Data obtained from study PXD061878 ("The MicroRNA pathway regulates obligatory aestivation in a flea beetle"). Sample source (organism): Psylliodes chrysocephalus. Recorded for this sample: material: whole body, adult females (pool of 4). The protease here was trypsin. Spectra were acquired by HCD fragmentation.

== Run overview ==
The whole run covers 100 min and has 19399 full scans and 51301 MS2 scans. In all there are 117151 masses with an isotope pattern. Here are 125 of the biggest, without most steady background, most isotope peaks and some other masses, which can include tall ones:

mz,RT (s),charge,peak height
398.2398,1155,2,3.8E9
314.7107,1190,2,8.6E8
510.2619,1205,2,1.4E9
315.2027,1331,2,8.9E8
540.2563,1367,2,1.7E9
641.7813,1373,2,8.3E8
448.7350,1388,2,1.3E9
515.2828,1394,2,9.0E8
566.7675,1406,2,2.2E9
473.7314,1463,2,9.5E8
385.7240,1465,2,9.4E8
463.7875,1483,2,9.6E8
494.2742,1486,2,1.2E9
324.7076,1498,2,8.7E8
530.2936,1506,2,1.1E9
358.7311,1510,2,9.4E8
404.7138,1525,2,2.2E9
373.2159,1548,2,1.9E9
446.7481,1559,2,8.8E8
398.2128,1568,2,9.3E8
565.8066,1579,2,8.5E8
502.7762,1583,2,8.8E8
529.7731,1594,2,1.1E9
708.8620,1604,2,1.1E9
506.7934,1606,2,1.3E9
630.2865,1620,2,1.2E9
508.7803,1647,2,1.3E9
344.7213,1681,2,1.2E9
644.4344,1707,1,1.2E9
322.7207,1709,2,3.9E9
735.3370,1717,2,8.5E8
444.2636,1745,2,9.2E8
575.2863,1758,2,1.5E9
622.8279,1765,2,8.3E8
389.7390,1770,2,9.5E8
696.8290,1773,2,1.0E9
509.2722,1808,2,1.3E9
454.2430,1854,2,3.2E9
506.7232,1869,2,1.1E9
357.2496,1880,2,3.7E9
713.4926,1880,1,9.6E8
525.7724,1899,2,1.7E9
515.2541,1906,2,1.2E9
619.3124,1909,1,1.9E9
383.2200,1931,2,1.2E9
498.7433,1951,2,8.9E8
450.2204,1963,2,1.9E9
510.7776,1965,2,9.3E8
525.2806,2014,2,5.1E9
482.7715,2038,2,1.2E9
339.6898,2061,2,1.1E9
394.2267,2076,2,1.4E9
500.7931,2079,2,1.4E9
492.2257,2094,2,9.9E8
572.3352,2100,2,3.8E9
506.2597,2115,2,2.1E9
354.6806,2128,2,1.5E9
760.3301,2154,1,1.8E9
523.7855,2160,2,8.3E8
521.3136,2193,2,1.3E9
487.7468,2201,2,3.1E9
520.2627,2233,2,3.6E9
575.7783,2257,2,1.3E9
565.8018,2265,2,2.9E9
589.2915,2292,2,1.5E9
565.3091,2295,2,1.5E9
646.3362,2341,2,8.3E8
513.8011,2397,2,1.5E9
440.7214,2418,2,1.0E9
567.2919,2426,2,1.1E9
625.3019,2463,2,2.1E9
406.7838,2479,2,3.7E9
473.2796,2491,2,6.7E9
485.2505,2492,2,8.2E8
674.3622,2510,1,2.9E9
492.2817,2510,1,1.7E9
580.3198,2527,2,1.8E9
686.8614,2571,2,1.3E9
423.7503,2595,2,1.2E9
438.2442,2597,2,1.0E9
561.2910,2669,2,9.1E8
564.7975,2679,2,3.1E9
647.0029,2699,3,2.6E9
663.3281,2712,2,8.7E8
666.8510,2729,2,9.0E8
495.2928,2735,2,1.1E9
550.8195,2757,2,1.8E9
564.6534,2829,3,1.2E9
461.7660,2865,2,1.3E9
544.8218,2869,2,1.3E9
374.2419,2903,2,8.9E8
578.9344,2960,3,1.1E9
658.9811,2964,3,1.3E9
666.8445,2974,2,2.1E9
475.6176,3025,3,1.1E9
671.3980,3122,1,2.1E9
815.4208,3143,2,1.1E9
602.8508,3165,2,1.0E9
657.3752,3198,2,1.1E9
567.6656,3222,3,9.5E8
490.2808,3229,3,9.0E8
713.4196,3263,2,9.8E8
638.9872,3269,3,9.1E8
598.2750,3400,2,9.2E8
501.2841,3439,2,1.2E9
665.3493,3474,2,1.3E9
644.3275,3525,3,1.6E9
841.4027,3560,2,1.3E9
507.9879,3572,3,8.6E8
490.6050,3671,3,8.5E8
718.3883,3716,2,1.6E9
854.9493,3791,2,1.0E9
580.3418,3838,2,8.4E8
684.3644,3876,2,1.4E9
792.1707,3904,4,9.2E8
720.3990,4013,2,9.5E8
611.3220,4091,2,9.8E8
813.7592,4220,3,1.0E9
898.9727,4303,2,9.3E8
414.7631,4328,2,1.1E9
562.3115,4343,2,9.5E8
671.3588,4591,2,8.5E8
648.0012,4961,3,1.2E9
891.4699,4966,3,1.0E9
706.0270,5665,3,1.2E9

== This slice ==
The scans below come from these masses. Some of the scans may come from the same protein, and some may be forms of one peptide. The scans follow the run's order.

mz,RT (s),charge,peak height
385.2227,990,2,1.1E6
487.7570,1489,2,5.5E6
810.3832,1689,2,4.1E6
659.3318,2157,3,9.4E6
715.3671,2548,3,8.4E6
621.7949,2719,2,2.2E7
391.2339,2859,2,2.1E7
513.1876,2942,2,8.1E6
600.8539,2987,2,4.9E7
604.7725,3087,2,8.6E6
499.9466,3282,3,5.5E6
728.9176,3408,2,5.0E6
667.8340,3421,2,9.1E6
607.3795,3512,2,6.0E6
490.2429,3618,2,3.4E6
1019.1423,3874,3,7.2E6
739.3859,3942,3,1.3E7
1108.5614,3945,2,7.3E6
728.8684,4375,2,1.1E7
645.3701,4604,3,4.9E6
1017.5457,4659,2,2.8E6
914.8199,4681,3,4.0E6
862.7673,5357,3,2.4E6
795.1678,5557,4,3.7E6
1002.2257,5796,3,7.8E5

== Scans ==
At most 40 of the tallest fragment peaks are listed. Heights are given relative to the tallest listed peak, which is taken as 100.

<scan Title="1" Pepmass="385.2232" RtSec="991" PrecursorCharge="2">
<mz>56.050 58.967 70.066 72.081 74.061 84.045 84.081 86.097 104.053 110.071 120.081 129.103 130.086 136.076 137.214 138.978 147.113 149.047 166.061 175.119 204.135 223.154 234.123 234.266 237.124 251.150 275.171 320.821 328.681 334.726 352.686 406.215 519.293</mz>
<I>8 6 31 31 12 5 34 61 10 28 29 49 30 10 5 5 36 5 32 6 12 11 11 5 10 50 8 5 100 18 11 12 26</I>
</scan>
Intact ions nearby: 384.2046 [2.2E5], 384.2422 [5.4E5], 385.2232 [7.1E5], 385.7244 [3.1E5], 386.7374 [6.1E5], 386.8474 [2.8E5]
Best hit: IHIMAGK (99%)
What each peak is: 147.113 y1+; 204.135 y2+; 275.171 y3+; 406.215 y4+; 519.293 y5+; 328.681 y6++; 251.150 b2+; 129.103 y1-H2O+; 130.086 y1-NH3+; 223.154 a2+; 84.081 immonium K-NH3; 86.097 immonium L/I; 104.053 immonium M; 110.071 immonium H

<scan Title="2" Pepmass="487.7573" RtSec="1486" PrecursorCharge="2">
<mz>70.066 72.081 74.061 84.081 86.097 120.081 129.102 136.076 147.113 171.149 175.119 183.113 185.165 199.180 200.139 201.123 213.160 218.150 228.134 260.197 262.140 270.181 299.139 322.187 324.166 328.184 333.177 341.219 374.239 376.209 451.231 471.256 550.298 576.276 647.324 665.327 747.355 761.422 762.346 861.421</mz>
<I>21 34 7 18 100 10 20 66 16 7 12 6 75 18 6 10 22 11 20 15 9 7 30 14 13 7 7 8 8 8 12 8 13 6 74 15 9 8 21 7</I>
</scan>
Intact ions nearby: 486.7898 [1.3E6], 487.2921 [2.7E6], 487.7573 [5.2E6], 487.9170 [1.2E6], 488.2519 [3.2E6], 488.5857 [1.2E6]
Best hit: IVDPNNFR (98%)
What each peak is: 175.119 y1+; 322.187 y2+; 647.324 y5+; 324.166 y5++; 762.346 y6+; 861.421 y7+; 213.160 b2+; 328.184 b3+; 185.165 a2+; 70.066 immonium P; 72.081 immonium V; 86.097 immonium L/I; 120.081 immonium F

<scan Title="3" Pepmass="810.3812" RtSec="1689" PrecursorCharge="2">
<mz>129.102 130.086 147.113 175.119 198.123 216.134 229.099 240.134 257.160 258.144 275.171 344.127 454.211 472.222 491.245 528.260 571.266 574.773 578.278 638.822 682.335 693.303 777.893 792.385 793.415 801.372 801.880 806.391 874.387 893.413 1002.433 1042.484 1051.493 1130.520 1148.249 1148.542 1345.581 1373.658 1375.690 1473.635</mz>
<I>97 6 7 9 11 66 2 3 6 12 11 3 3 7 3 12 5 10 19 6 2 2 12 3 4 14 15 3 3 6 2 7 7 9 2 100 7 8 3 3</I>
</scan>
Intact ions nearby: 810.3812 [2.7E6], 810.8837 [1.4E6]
Best hit: C[Pyro-carbamidomethyl]ISKPGTSLDSSEQK (75%); anything else (25%)
What each peak is: 147.113 y1+; 275.171 y2+; 491.245 y4+; 578.278 y5+; 693.303 y6+; 806.391 y7+; 893.413 y8+; 1051.493 y10+; 1148.542 y11+; 574.773 y11++; 638.822 y12++; 682.335 y13++; 344.127 b3+; 472.222 b4+; 1042.484 b10+; 1345.581 b13+; 1473.635 b14+; 129.102 y1-H2O+; 130.086 y1-NH3+; 257.160 y2-H2O+; 258.144 y2-NH3+; 1130.520 y11-H2O+; 454.211 b4-H2O+; 229.099 a2+; 801.372 prec-H2O++; 198.123 int. SK-H2O; 216.134 int. SK; 801.880 prec-H2O++ 13C

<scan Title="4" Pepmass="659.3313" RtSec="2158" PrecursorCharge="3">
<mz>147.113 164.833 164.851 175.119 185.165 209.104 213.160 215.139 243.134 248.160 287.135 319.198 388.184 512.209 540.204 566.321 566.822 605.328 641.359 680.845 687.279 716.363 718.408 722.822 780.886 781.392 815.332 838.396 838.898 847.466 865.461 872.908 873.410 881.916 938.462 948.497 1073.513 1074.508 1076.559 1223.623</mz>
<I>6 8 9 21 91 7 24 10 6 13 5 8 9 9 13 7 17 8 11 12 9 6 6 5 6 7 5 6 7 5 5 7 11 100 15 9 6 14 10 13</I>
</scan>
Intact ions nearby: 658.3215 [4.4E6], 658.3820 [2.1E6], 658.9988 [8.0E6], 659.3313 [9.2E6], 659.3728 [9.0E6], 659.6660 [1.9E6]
Best hit: VISDEAHFQTELTNAATK picked at isotope +1 (99%)
What each peak is: 147.113 y1+; 248.160 y2+; 319.198 y3+; 605.328 y6+; 718.408 y7+; 948.497 y9+; 1076.559 y10+; 1223.623 y11+; 680.845 y12++; 716.363 y13++; 780.886 y14++; 838.396 y15++; 881.916 y16++; 938.462 y17++; 213.160 b2+; 872.908 y16-H2O++; 873.410 y16-NH3++; 185.165 a2+; 209.104 int. AH; 215.139 int. LT; 243.134 int. EL; 287.135 int. TNA; 781.392 y14++ 13C; 838.898 y15++ 13C

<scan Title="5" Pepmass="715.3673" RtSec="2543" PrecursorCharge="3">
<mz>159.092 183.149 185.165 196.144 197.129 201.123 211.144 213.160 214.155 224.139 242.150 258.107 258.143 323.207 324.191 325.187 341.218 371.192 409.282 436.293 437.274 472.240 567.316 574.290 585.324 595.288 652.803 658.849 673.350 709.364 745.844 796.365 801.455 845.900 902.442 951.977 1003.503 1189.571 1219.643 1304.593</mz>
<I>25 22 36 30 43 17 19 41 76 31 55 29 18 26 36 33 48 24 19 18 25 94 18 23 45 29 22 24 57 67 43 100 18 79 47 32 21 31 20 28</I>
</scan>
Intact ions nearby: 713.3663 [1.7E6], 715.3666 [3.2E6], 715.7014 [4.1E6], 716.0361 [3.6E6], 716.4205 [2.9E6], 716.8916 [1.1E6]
Best hit: QLVIVTWDGESDKPSNVEK (75%); anything else (25%)
What each peak is: 673.350 y6+; 1003.503 y9+; 1189.571 y11+; 595.288 y11++; 1304.593 y12+; 652.803 y12++; 745.844 y13++; 796.365 y14++; 845.900 y15++; 902.442 y16++; 951.977 y17++; 242.150 b2+; 341.218 b3+; 258.143 y2-H2O+; 472.240 y4-NH3+; 224.139 b2-H2O+; 323.207 b3-H2O+; 324.191 b3-NH3+; 436.293 b4-H2O+; 437.274 b4-NH3+; 214.155 a2+; 709.364 prec-H2O+++; 185.165 int. LV-CO; 201.123 int. VT; 213.160 int. LV; 159.092 immonium W

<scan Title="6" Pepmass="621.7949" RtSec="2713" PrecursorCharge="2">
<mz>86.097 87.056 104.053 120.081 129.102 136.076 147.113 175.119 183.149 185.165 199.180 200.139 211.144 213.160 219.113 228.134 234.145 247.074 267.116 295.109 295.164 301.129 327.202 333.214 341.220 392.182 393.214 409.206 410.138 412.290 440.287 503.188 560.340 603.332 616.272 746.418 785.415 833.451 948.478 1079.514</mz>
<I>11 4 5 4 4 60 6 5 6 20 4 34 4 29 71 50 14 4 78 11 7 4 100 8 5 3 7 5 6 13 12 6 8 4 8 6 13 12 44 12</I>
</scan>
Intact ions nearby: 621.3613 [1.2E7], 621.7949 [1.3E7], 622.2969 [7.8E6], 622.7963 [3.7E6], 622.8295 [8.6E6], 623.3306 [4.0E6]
Best hit: YMDSWNLVSK (99%)
What each peak is: 147.113 y1+; 234.145 y2+; 333.214 y3+; 560.340 y5+; 746.418 y6+; 833.451 y7+; 948.478 y8+; 1079.514 y9+; 295.109 b2+; 410.138 b3+; 129.102 y1-H2O+; 267.116 a2+; 327.202 int. NLV; 503.188 int. DSWN; 86.097 immonium L/I; 87.056 immonium N; 104.053 immonium M; 136.076 immonium Y

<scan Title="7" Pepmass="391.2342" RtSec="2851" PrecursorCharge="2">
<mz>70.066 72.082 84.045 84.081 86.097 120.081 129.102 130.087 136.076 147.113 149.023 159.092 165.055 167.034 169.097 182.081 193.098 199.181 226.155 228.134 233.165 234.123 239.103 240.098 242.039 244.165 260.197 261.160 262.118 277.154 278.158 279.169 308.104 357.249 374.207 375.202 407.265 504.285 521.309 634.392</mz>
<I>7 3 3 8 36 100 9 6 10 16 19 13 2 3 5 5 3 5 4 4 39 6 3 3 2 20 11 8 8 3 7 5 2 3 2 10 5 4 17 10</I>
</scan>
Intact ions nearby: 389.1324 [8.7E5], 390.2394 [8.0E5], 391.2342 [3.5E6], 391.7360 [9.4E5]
Best hit: FLLFGGK (85%); anything else (15%)
What each peak is: 147.113 y1+; 634.392 y6+; 261.160 b2+; 521.309 b4+; 129.102 y1-H2O+; 130.087 y1-NH3+; 504.285 y5-NH3+; 233.165 a2+; 262.118 int. FGG; 375.202 int. LFGG; 84.081 immonium K-NH3; 86.097 immonium L/I; 120.081 immonium F

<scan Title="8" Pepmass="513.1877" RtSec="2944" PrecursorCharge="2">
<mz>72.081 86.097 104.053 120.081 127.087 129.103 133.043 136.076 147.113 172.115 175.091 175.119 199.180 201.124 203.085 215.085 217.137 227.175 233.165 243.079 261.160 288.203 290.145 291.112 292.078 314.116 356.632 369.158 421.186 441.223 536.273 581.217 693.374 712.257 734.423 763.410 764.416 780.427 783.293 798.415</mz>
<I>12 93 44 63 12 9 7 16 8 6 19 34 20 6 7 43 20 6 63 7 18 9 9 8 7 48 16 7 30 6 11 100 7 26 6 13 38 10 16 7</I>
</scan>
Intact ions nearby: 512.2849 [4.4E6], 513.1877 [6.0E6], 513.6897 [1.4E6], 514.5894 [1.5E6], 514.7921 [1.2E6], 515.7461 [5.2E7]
Best hit: C[Pyro-carbamidomethyl]VAMC[Carbamidomethyl]MDR (75%); anything else (25%)
What each peak is: 175.119 y1+; 290.145 y2+; 421.186 y3+; 581.217 y4+; 291.112 y4++; 712.257 y5+; 356.632 y5++; 783.293 y6+; 243.079 b2+; 314.116 b3+; 215.085 a2+; 175.091 int. AM-CO; 203.085 int. AM; 292.078 int. MC[Carbamidomethyl]; 72.081 immonium V; 104.053 immonium M; 133.043 immonium C(cam)

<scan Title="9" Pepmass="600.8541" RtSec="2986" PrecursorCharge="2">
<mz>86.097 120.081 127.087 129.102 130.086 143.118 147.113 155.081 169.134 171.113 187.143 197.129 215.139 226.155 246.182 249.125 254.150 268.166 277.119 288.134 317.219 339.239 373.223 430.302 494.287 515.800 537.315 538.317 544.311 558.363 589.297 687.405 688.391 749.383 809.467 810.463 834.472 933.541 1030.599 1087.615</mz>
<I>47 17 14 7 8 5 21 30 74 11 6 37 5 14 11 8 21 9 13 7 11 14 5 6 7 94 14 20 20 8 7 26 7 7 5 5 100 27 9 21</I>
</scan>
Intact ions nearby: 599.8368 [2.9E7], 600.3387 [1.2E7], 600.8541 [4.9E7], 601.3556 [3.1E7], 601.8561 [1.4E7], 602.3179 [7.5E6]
Best hit: IGPVFEQLAVK (99%)
What each peak is: 147.113 y1+; 246.182 y2+; 317.219 y3+; 430.302 y4+; 558.363 y5+; 687.405 y6+; 834.472 y7+; 933.541 y8+; 1030.599 y9+; 515.800 y9++; 1087.615 y10+; 544.311 y10++; 171.113 b2+; 268.166 b3+; 129.102 y1-H2O+; 130.086 y1-NH3+; 143.118 a2+; 127.087 int. GP-CO; 155.081 int. GP; 169.134 int. PV-CO; 197.129 int. PV; 249.125 int. FE-CO; 254.150 int. GPV; 277.119 int. FE; 86.097 immonium L/I; 120.081 immonium F

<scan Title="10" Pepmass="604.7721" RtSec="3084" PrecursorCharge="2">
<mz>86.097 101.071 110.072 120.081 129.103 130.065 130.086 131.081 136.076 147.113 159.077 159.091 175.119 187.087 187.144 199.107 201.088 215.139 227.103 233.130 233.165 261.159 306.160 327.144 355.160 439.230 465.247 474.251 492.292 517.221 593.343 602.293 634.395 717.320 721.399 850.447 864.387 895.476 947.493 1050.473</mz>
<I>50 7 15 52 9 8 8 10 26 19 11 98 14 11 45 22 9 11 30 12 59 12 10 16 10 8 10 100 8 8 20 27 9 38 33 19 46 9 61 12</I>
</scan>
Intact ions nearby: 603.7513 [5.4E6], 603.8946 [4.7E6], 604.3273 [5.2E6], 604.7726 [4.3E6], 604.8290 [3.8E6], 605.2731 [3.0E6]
Best hit: GTWFDYYTR (99%)
What each peak is: 175.119 y1+; 439.230 y3+; 602.293 y4+; 717.320 y5+; 864.387 y6+; 1050.473 y7+; 159.077 b2+; 517.221 y7-NH3++; 327.144 b3-H2O+; 131.081 a2+; 120.081 immonium F; 136.076 immonium Y; 159.091 immonium W

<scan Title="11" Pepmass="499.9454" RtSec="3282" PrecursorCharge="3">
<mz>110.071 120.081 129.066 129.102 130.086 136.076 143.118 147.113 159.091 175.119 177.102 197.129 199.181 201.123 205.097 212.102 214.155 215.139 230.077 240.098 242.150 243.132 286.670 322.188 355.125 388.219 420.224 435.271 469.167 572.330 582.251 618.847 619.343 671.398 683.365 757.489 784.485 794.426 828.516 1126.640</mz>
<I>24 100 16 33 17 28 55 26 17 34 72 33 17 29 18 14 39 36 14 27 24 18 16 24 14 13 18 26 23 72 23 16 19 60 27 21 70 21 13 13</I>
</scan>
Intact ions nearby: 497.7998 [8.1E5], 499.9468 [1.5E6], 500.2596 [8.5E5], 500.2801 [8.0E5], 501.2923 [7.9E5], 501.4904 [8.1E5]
Best hit: GFQIIDLAIHPSGK picked at isotope +2 (30%); GFQ[Deamidated]IIDLAIHPSGK picked at isotope +1 (10%); anything else (60%)
The 1 Da shift has two readings: isotope or deamidation.
What each peak is under the best match: 147.113 y1+; 388.219 y4+; 205.097 b2+; 129.102 y1-H2O+; 130.086 y1-NH3+; 177.102 a2+; 322.188 int. AIH; 435.271 int. LAIH; 110.071 immonium H; 120.081 immonium F

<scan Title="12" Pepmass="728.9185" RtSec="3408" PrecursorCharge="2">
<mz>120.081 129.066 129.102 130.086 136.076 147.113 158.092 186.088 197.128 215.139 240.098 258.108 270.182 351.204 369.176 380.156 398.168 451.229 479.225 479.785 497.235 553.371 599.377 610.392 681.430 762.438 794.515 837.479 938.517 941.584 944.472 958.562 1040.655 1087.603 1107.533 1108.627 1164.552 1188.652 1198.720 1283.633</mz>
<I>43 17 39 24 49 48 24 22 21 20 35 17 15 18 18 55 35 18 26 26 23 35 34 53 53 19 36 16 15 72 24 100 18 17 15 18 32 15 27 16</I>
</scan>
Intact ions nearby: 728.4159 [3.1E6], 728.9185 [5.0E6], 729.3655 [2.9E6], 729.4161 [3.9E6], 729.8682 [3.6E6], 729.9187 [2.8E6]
Best hit: EQGTVFLAGPPLVK picked at isotope +1 (99%)
What each peak is: 147.113 y1+; 553.371 y5+; 610.392 y6+; 681.430 y7+; 794.515 y8+; 941.584 y9+; 1040.655 y10+; 1198.720 y12+; 258.108 b2+; 129.102 y1-H2O+; 130.086 y1-NH3+; 240.098 b2-H2O+; 398.168 b4-H2O+; 497.235 b5-H2O+; 129.066 int. AG; 158.092 int. QG-CO; 186.088 int. QG; 120.081 immonium F

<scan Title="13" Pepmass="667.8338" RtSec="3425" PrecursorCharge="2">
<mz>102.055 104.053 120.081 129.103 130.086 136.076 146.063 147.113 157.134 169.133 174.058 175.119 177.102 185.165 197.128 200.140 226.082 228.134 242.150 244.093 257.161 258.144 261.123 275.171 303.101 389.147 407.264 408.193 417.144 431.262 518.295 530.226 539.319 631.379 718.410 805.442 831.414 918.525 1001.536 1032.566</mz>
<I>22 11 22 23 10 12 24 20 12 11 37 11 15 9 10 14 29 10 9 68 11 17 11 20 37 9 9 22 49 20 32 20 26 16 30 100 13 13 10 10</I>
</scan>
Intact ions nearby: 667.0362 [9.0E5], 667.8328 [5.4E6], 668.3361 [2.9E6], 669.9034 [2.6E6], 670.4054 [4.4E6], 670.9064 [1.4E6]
Best hit: [Acetyl]-MENISSLSGVQK (99%)
What each peak is: 147.113 y1+; 275.171 y2+; 431.262 y4+; 518.295 y5+; 631.379 y6+; 718.410 y7+; 805.442 y8+; 918.525 y9+; 1032.566 y10+; 174.058 b1+; 303.101 b2+; 417.144 b3+; 530.226 b4+; 129.103 y1-H2O+; 130.086 y1-NH3+; 257.161 y2-H2O+; 258.144 y2-NH3+; 146.063 a1+; 389.147 a3+; 200.140 int. NI-CO; 226.082 int. EN-H2O; 228.134 int. NI; 244.093 int. EN; 102.055 immonium E; 104.053 immonium M

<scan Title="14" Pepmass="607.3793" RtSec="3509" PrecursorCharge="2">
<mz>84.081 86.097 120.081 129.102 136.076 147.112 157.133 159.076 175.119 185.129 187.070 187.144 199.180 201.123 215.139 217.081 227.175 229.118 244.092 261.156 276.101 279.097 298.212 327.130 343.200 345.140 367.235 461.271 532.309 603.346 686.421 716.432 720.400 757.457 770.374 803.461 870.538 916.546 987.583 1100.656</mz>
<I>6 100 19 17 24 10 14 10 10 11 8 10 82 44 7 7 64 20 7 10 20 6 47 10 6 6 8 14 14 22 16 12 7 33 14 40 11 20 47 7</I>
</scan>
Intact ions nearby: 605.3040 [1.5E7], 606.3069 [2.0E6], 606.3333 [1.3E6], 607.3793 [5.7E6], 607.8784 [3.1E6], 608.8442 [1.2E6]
Best hit: ILALSLAASLNK (99%)
What each peak is: 147.112 y1+; 261.156 y2+; 461.271 y4+; 532.309 y5+; 603.346 y6+; 716.432 y7+; 803.461 y8+; 916.546 y9+; 987.583 y10+; 227.175 b2+; 298.212 b3+; 129.102 y1-H2O+; 199.180 a2+; 157.133 int. LA-CO; 159.076 int. AS; 185.129 int. LA; 201.123 int. LS; 343.200 int. SLAA; 84.081 immonium K-NH3; 86.097 immonium L/I

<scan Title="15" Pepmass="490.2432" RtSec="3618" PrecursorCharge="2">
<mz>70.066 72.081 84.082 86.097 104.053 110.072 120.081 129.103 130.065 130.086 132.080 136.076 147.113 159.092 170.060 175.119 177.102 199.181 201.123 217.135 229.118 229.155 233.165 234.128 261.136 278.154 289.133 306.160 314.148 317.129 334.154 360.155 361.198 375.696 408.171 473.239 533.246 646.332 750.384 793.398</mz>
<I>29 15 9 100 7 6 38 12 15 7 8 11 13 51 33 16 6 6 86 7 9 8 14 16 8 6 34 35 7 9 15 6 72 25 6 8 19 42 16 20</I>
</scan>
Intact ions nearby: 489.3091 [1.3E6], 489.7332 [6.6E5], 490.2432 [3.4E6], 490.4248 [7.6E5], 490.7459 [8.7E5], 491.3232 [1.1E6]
Best hit: WFIGDWR (99%)
What each peak is: 175.119 y1+; 361.198 y2+; 533.246 y4+; 646.332 y5+; 793.398 y6+; 334.154 b2+; 306.160 a2+; 86.097 immonium L/I; 120.081 immonium F; 159.092 immonium W

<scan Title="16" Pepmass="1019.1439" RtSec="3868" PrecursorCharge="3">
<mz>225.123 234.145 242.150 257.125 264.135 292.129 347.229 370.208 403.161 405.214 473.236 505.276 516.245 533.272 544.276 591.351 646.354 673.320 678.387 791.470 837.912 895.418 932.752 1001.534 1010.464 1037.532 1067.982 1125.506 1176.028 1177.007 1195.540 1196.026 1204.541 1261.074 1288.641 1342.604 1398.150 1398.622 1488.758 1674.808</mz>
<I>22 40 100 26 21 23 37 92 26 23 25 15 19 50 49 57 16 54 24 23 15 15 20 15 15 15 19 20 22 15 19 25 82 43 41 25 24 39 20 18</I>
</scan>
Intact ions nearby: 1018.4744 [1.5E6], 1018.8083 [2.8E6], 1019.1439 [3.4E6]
Best hit: IQQYLGTDDTEDGESIGGHMDLSPFISK picked at isotope +2 (99%)
What each peak is: 234.145 y2+; 347.229 y3+; 591.351 y5+; 678.387 y6+; 791.470 y7+; 1037.532 y9+; 1288.641 y12+; 1488.758 y14+; 1674.808 y16+; 837.912 y16++; 895.418 y17++; 1010.464 y19++; 1067.982 y20++; 1125.506 y21++; 1176.028 y22++; 1204.541 y23++; 1261.074 y24++; 1342.604 y25++; 242.150 b2+; 370.208 b3+; 533.272 b4+; 646.354 b5+; 1195.540 y23-H2O++; 1196.026 y23-NH3++; 225.123 b2-NH3+; 516.245 b4-NH3+; 505.276 a4+; 257.125 int. QQ; 264.135 int. QY-CO; 292.129 int. QY; 405.214 int. QYL

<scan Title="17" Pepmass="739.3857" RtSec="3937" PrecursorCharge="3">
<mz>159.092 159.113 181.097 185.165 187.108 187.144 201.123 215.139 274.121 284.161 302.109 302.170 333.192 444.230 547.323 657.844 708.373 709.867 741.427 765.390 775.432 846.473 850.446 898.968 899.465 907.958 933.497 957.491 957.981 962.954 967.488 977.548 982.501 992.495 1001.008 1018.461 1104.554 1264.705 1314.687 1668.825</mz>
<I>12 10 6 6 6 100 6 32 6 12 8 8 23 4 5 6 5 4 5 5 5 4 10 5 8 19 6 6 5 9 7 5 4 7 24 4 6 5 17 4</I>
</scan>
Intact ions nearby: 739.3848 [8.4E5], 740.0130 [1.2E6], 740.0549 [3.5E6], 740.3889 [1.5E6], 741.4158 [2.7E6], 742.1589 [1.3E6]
Best hit: TLSVDGLNTPLHSSFALEWK picked at isotope +1 (99%)
What each peak is: 333.192 y2+; 967.488 y8+; 1104.554 y9+; 1314.687 y11+; 657.844 y11++; 708.373 y12++; 765.390 y13++; 850.446 y15++; 907.958 y16++; 957.491 y17++; 1001.008 y18++; 215.139 b2+; 302.170 b3+; 992.495 y18-NH3++; 284.161 b3-H2O+; 187.144 a2+; 159.113 int. SV-CO; 187.108 int. SV; 201.123 int. LS; 159.092 immonium W

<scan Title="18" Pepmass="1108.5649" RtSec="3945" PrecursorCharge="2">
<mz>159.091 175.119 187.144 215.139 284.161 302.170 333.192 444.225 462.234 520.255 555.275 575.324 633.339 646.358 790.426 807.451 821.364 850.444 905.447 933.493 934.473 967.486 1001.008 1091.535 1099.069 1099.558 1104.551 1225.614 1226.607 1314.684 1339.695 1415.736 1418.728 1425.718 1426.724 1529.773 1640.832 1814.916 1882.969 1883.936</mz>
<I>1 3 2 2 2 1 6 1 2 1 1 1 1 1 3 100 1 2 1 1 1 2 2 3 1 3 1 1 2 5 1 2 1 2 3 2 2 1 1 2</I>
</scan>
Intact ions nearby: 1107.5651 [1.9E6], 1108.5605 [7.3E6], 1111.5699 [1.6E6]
Best hit: TLSVDGLNTPLHSSFALEWK picked at isotope +1 (90%)
What each peak is: 333.192 y2+; 462.234 y3+; 575.324 y4+; 646.358 y5+; 967.486 y8+; 1104.551 y9+; 1314.684 y11+; 1415.736 y12+; 1529.773 y13+; 850.444 y15++; 1814.916 y16+; 1001.008 y18++; 215.139 b2+; 302.170 b3+; 1640.832 b16+; 1882.969 b18+; 444.225 y3-H2O+; 284.161 b3-H2O+; 555.275 b6-H2O+; 187.144 a2+; 1099.069 prec-H2O++; 1099.558 prec-NH3++; 159.091 immonium W

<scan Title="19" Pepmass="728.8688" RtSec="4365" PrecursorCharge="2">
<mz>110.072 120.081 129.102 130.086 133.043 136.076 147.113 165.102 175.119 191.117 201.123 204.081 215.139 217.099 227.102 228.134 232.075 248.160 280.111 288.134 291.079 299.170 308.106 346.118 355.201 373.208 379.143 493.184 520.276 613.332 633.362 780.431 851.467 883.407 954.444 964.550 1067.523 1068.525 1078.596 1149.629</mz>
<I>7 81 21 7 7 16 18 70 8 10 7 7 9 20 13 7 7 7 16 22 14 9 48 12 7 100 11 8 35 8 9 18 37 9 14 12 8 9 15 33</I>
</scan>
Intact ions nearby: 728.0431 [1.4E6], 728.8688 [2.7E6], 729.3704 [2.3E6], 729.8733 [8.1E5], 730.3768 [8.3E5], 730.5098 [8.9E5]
Best hit: FC[Carbamidomethyl]ANLAFLFPEK (99%)
What each peak is: 147.113 y1+; 373.208 y3+; 520.276 y4+; 633.362 y5+; 780.431 y6+; 851.467 y7+; 964.550 y8+; 1078.596 y9+; 1149.629 y10+; 308.106 b2+; 379.143 b3+; 493.184 b4+; 129.102 y1-H2O+; 130.086 y1-NH3+; 355.201 y3-H2O+; 280.111 a2+; 204.081 int. C[Carbamidomethyl]A-CO; 227.102 int. PE; 228.134 int. NL; 232.075 int. C[Carbamidomethyl]A; 299.170 int. ANL; 346.118 int. C[Carbamidomethyl]AN; 120.081 immonium F; 133.043 immonium C(cam)

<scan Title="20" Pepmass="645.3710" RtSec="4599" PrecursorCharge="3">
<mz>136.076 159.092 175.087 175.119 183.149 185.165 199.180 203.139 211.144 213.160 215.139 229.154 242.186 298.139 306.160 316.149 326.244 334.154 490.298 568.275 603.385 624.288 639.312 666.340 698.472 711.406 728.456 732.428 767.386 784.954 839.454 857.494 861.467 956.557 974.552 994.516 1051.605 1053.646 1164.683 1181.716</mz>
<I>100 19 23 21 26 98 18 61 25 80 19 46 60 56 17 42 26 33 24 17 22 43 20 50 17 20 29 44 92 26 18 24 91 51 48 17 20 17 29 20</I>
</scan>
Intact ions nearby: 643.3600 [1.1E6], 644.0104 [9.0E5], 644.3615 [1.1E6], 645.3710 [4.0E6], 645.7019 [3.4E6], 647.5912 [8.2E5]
Best hit: KVPIIFLQNITGFMVGR picked at isotope +1 (70%); KVPIIFLQ[Deamidated]NITGFMVGR (15%); VILKPLEEELKEFYAL (10%)
What each peak is under the best match: 175.119 y1+; 666.340 y6+; 767.386 y7+; 994.516 y9+; 1053.646 b9+; 211.144 b2-NH3+

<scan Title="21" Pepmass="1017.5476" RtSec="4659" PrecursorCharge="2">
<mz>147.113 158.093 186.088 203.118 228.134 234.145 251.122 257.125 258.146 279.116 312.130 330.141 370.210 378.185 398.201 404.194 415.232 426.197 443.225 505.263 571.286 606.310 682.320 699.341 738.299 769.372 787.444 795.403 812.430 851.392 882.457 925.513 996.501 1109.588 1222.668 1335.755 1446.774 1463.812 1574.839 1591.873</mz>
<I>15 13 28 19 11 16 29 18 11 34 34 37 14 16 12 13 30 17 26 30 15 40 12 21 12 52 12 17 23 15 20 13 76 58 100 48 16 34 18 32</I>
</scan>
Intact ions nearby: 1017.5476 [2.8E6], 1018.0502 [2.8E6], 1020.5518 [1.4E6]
Best hit: NASGIQQILINIYTGDVSK (99%)
What each peak is: 147.113 y1+; 234.145 y2+; 505.263 y5+; 606.310 y6+; 769.372 y7+; 882.457 y8+; 996.501 y9+; 1109.588 y10+; 1222.668 y11+; 1335.755 y12+; 1463.812 y13+; 1591.873 y14+; 186.088 b2+; 330.141 b4+; 443.225 b5+; 571.286 b6+; 699.341 b7+; 812.430 b8+; 925.513 b9+; 1446.774 y13-NH3+; 1574.839 y14-NH3+; 312.130 b4-H2O+; 426.197 b5-NH3+; 682.320 b7-NH3+; 795.403 b8-NH3+; 158.093 a2+; 415.232 a5+; 228.134 int. IN; 257.125 int. QQ; 258.146 int. SGI; 370.210 int. IQQ

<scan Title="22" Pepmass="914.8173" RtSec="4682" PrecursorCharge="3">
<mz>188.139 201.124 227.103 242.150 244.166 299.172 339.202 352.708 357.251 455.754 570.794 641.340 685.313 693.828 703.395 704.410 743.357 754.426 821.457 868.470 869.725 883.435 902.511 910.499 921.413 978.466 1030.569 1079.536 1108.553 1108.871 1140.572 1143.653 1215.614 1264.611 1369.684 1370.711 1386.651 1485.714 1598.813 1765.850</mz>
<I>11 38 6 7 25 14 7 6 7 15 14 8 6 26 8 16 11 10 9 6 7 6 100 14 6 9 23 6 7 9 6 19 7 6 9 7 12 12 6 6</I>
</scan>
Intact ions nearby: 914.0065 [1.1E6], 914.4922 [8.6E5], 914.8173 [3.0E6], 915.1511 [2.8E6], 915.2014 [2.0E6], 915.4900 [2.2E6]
Best hit: SHGVFLLNSNAMDVILQPTPAITFR picked at isotope +1 (90%)
What each peak is: 704.410 y6+; 352.708 y6++; 902.511 y8+; 1030.569 y9+; 1143.653 y10+; 641.340 b6+; 754.426 b7+; 868.470 b8+; 1140.572 b11+; 570.794 b11++; 1386.651 b13+; 693.828 b13++; 1485.714 b14+; 743.357 b14++; 1598.813 b15+; 685.313 b13-NH3++; 242.150 int. LQ; 339.202 int. LQP

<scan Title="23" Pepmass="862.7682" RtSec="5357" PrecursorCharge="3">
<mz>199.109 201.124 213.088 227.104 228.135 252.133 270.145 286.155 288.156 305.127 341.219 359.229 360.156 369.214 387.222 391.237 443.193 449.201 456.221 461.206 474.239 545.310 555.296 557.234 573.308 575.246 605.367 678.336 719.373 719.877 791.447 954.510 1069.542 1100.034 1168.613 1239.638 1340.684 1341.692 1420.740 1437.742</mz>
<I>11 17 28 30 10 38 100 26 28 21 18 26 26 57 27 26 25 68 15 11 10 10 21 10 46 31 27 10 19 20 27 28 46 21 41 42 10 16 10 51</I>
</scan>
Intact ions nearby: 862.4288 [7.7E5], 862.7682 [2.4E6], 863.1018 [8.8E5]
Best hit: VSTVWPDFTNPTAVDYWTLMLK picked at isotope +2 (95%)
What each peak is: 391.237 y3+; 605.367 y5+; 791.447 y6+; 954.510 y7+; 1069.542 y8+; 1168.613 y9+; 1239.638 y10+; 1340.684 y11+; 1437.742 y12+; 719.373 y12++; 288.156 b3+; 387.222 b4+; 573.308 b5+; 270.145 b3-H2O+; 369.214 b4-H2O+; 555.296 b5-H2O+; 359.229 a4+; 545.310 a5+; 199.109 int. PT; 201.124 int. TV; 213.088 int. PD; 286.155 int. VW; 360.156 int. PDF; 449.201 int. AVDY; 461.206 int. PDFT; 575.246 int. PDFTN; 719.877 y12++ 13C; 1341.692 y11+ 13C

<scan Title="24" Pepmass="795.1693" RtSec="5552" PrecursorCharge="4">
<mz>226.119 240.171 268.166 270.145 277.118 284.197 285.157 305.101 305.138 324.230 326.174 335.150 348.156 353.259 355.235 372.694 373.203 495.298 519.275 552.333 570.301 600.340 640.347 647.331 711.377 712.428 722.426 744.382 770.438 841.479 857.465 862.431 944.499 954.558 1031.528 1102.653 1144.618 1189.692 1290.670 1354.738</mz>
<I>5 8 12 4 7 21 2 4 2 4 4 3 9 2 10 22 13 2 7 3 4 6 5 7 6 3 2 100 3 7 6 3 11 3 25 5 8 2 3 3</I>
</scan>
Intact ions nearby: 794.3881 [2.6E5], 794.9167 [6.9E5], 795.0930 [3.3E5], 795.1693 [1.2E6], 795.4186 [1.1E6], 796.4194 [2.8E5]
Best hit: LVAAPLFELFDNSQGYGPIISSLPQALC[Carbamidomethyl]R picked at isotope +1 (95%)
What each peak is: 335.150 y2+; 519.275 y4+; 647.331 y5+; 744.382 y6+; 372.694 y6++; 857.465 y7+; 944.499 y8+; 1031.528 y9+; 1144.618 y10+; 1354.738 y12+; 284.197 b3+; 355.235 b4+; 841.479 b8+; 954.558 b9+; 226.119 int. PQ; 268.166 int. GPI; 277.118 int. FE; 324.230 int. PII; 600.340 int. PLFEL

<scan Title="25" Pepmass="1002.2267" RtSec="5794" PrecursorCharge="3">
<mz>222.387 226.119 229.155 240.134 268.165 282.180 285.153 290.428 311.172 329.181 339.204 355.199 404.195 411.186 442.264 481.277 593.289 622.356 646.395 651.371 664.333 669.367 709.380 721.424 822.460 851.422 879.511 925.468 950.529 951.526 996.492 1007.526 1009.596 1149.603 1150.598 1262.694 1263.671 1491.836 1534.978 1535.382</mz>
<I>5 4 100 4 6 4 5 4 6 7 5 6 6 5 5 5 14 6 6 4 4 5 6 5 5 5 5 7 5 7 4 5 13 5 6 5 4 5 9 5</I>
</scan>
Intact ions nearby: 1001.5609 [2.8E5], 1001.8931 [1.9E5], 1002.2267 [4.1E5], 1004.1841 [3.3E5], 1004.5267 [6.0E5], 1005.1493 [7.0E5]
Best hit: no peptide assigned

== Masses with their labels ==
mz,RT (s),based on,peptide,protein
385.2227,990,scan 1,IHIMAGK,Putative hydroxypyruvate isomerase (A0A9P0CNW0)
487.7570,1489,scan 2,IVDPNNFR,P-type domain-containing protein (A0A9P0G2X7)
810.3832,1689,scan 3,C[Pyro-carbamidomethyl]ISKPGTSLDSSEQK (uncertain),"Mitochondrial import inner membrane translocase subunit (A0A9P0CXS5), if the peptide is right"
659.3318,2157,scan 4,VISDEAHFQTELTNAATK picked at isotope +1,Thioredoxin-like protein 1 (A0A9P0D274)
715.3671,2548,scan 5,QLVIVTWDGESDKPSNVEK (uncertain),-
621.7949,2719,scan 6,YMDSWNLVSK,Mitochondrial import inner membrane translocase subunit (A0A9P0CXS5)
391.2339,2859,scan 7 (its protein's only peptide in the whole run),FLLFGGK,P21-activated protein kinase-interacting protein 1-like (A0A9P0CH15) (rests on one peptide)
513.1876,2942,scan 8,C[Pyro-carbamidomethyl]VAMC[Carbamidomethyl]MDR (uncertain),"Mitochondrial import inner membrane translocase subunit (A0A9P0CXS5), if the peptide is right"
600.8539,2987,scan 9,IGPVFEQLAVK,Thioredoxin-like protein 1 (A0A9P0D274)
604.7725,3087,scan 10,GTWFDYYTR,P-type domain-containing protein (A0A9P0G2X7)
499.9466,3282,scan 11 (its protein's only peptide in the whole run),GFQIIDLAIHPSGK picked at isotope +2 (only a guess),"P21-activated protein kinase-interacting protein 1-like (A0A9P0CH15), if the peptide is right (rests on one peptide)"
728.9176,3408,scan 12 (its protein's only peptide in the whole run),EQGTVFLAGPPLVK picked at isotope +1,"Probable methylcrotonoyl-CoA carboxylase beta chain, mitochondrial (A0A9P0CQM9) (rests on one peptide)"
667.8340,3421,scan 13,[Acetyl]-MENISSLSGVQK,Mitochondrial import inner membrane translocase subunit (A0A9P0CXS5)
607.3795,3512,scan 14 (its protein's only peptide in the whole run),ILALSLAASLNK,"Probable methylcrotonoyl-CoA carboxylase beta chain, mitochondrial (A0A9P0CQM9) (rests on one peptide)"
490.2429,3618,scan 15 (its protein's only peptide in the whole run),WFIGDWR,PLAC domain-containing protein (A0A9P0GJV0) (rests on one peptide)
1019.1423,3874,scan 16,IQQYLGTDDTEDGESIGGHMDLSPFISK picked at isotope +2,Thioredoxin-like protein 1 (A0A9P0D274)
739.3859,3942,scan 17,TLSVDGLNTPLHSSFALEWK picked at isotope +1,P-type domain-containing protein (A0A9P0G2X7)
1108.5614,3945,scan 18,TLSVDGLNTPLHSSFALEWK picked at isotope +1,P-type domain-containing protein (A0A9P0G2X7)
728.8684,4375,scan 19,FC[Carbamidomethyl]ANLAFLFPEK,Putative hydroxypyruvate isomerase (A0A9P0CNW0)
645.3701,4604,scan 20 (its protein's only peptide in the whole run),KVPIIFLQNITGFMVGR picked at isotope +1 (uncertain),"Probable methylcrotonoyl-CoA carboxylase beta chain, mitochondrial (A0A9P0CQM9) (rests on one peptide)"
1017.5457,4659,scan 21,NASGIQQILINIYTGDVSK,Putative hydroxypyruvate isomerase (A0A9P0CNW0)
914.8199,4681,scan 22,SHGVFLLNSNAMDVILQPTPAITFR picked at isotope +1,P-type domain-containing protein (A0A9P0G2X7)
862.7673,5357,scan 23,VSTVWPDFTNPTAVDYWTLMLK picked at isotope +2,P-type domain-containing protein (A0A9P0G2X7)
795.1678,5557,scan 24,LVAAPLFELFDNSQGYGPIISSLPQALC[Carbamidomethyl]R picked at isotope +1,Cleavage and polyadenylation specificity factor subunit 5 (A0A9P0D987)
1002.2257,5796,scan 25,unlabelled,-

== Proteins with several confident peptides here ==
- Scans 1, 19 and 21: 3 peptides of Putative hydroxypyruvate isomerase (PSYICH_LOCUS4143, A0A9P0CNW0). These scans cover residues 45-56, 91-109 and 143-149 of its 302 residues.
- Scans 2, 10, 17, 18, 22 and 23: 5 peptides of P-type domain-containing protein (PSYICH_LOCUS518, A0A9P0G2X7). These scans cover residues 253-260, 379-403, 556-577, 843-851 and 989-1008 of its 1008 residues.
- Scans 4, 9 and 16: 3 peptides of Thioredoxin-like protein 1 (PSYICH_LOCUS8621, A0A9P0D274). These scans cover residues 6-23, 40-50 and 103-130 of its 285 residues.
- Scans 6 and 13: 2 peptides of Mitochondrial import inner membrane translocase subunit (PSYICH_LOCUS8731, A0A9P0CXS5). These scans cover residues 1-12 and 66-75 of its 88 residues. Scans 3 and 8 may belong here too.
- Scans 12, 14 and 20: 3 peptides of Probable methylcrotonoyl-CoA carboxylase beta chain, mitochondrial (PSYICH_LOCUS5320, A0A9P0CQM9). These scans cover residues 229-242, 388-404 and 528-539 of its 551 residues.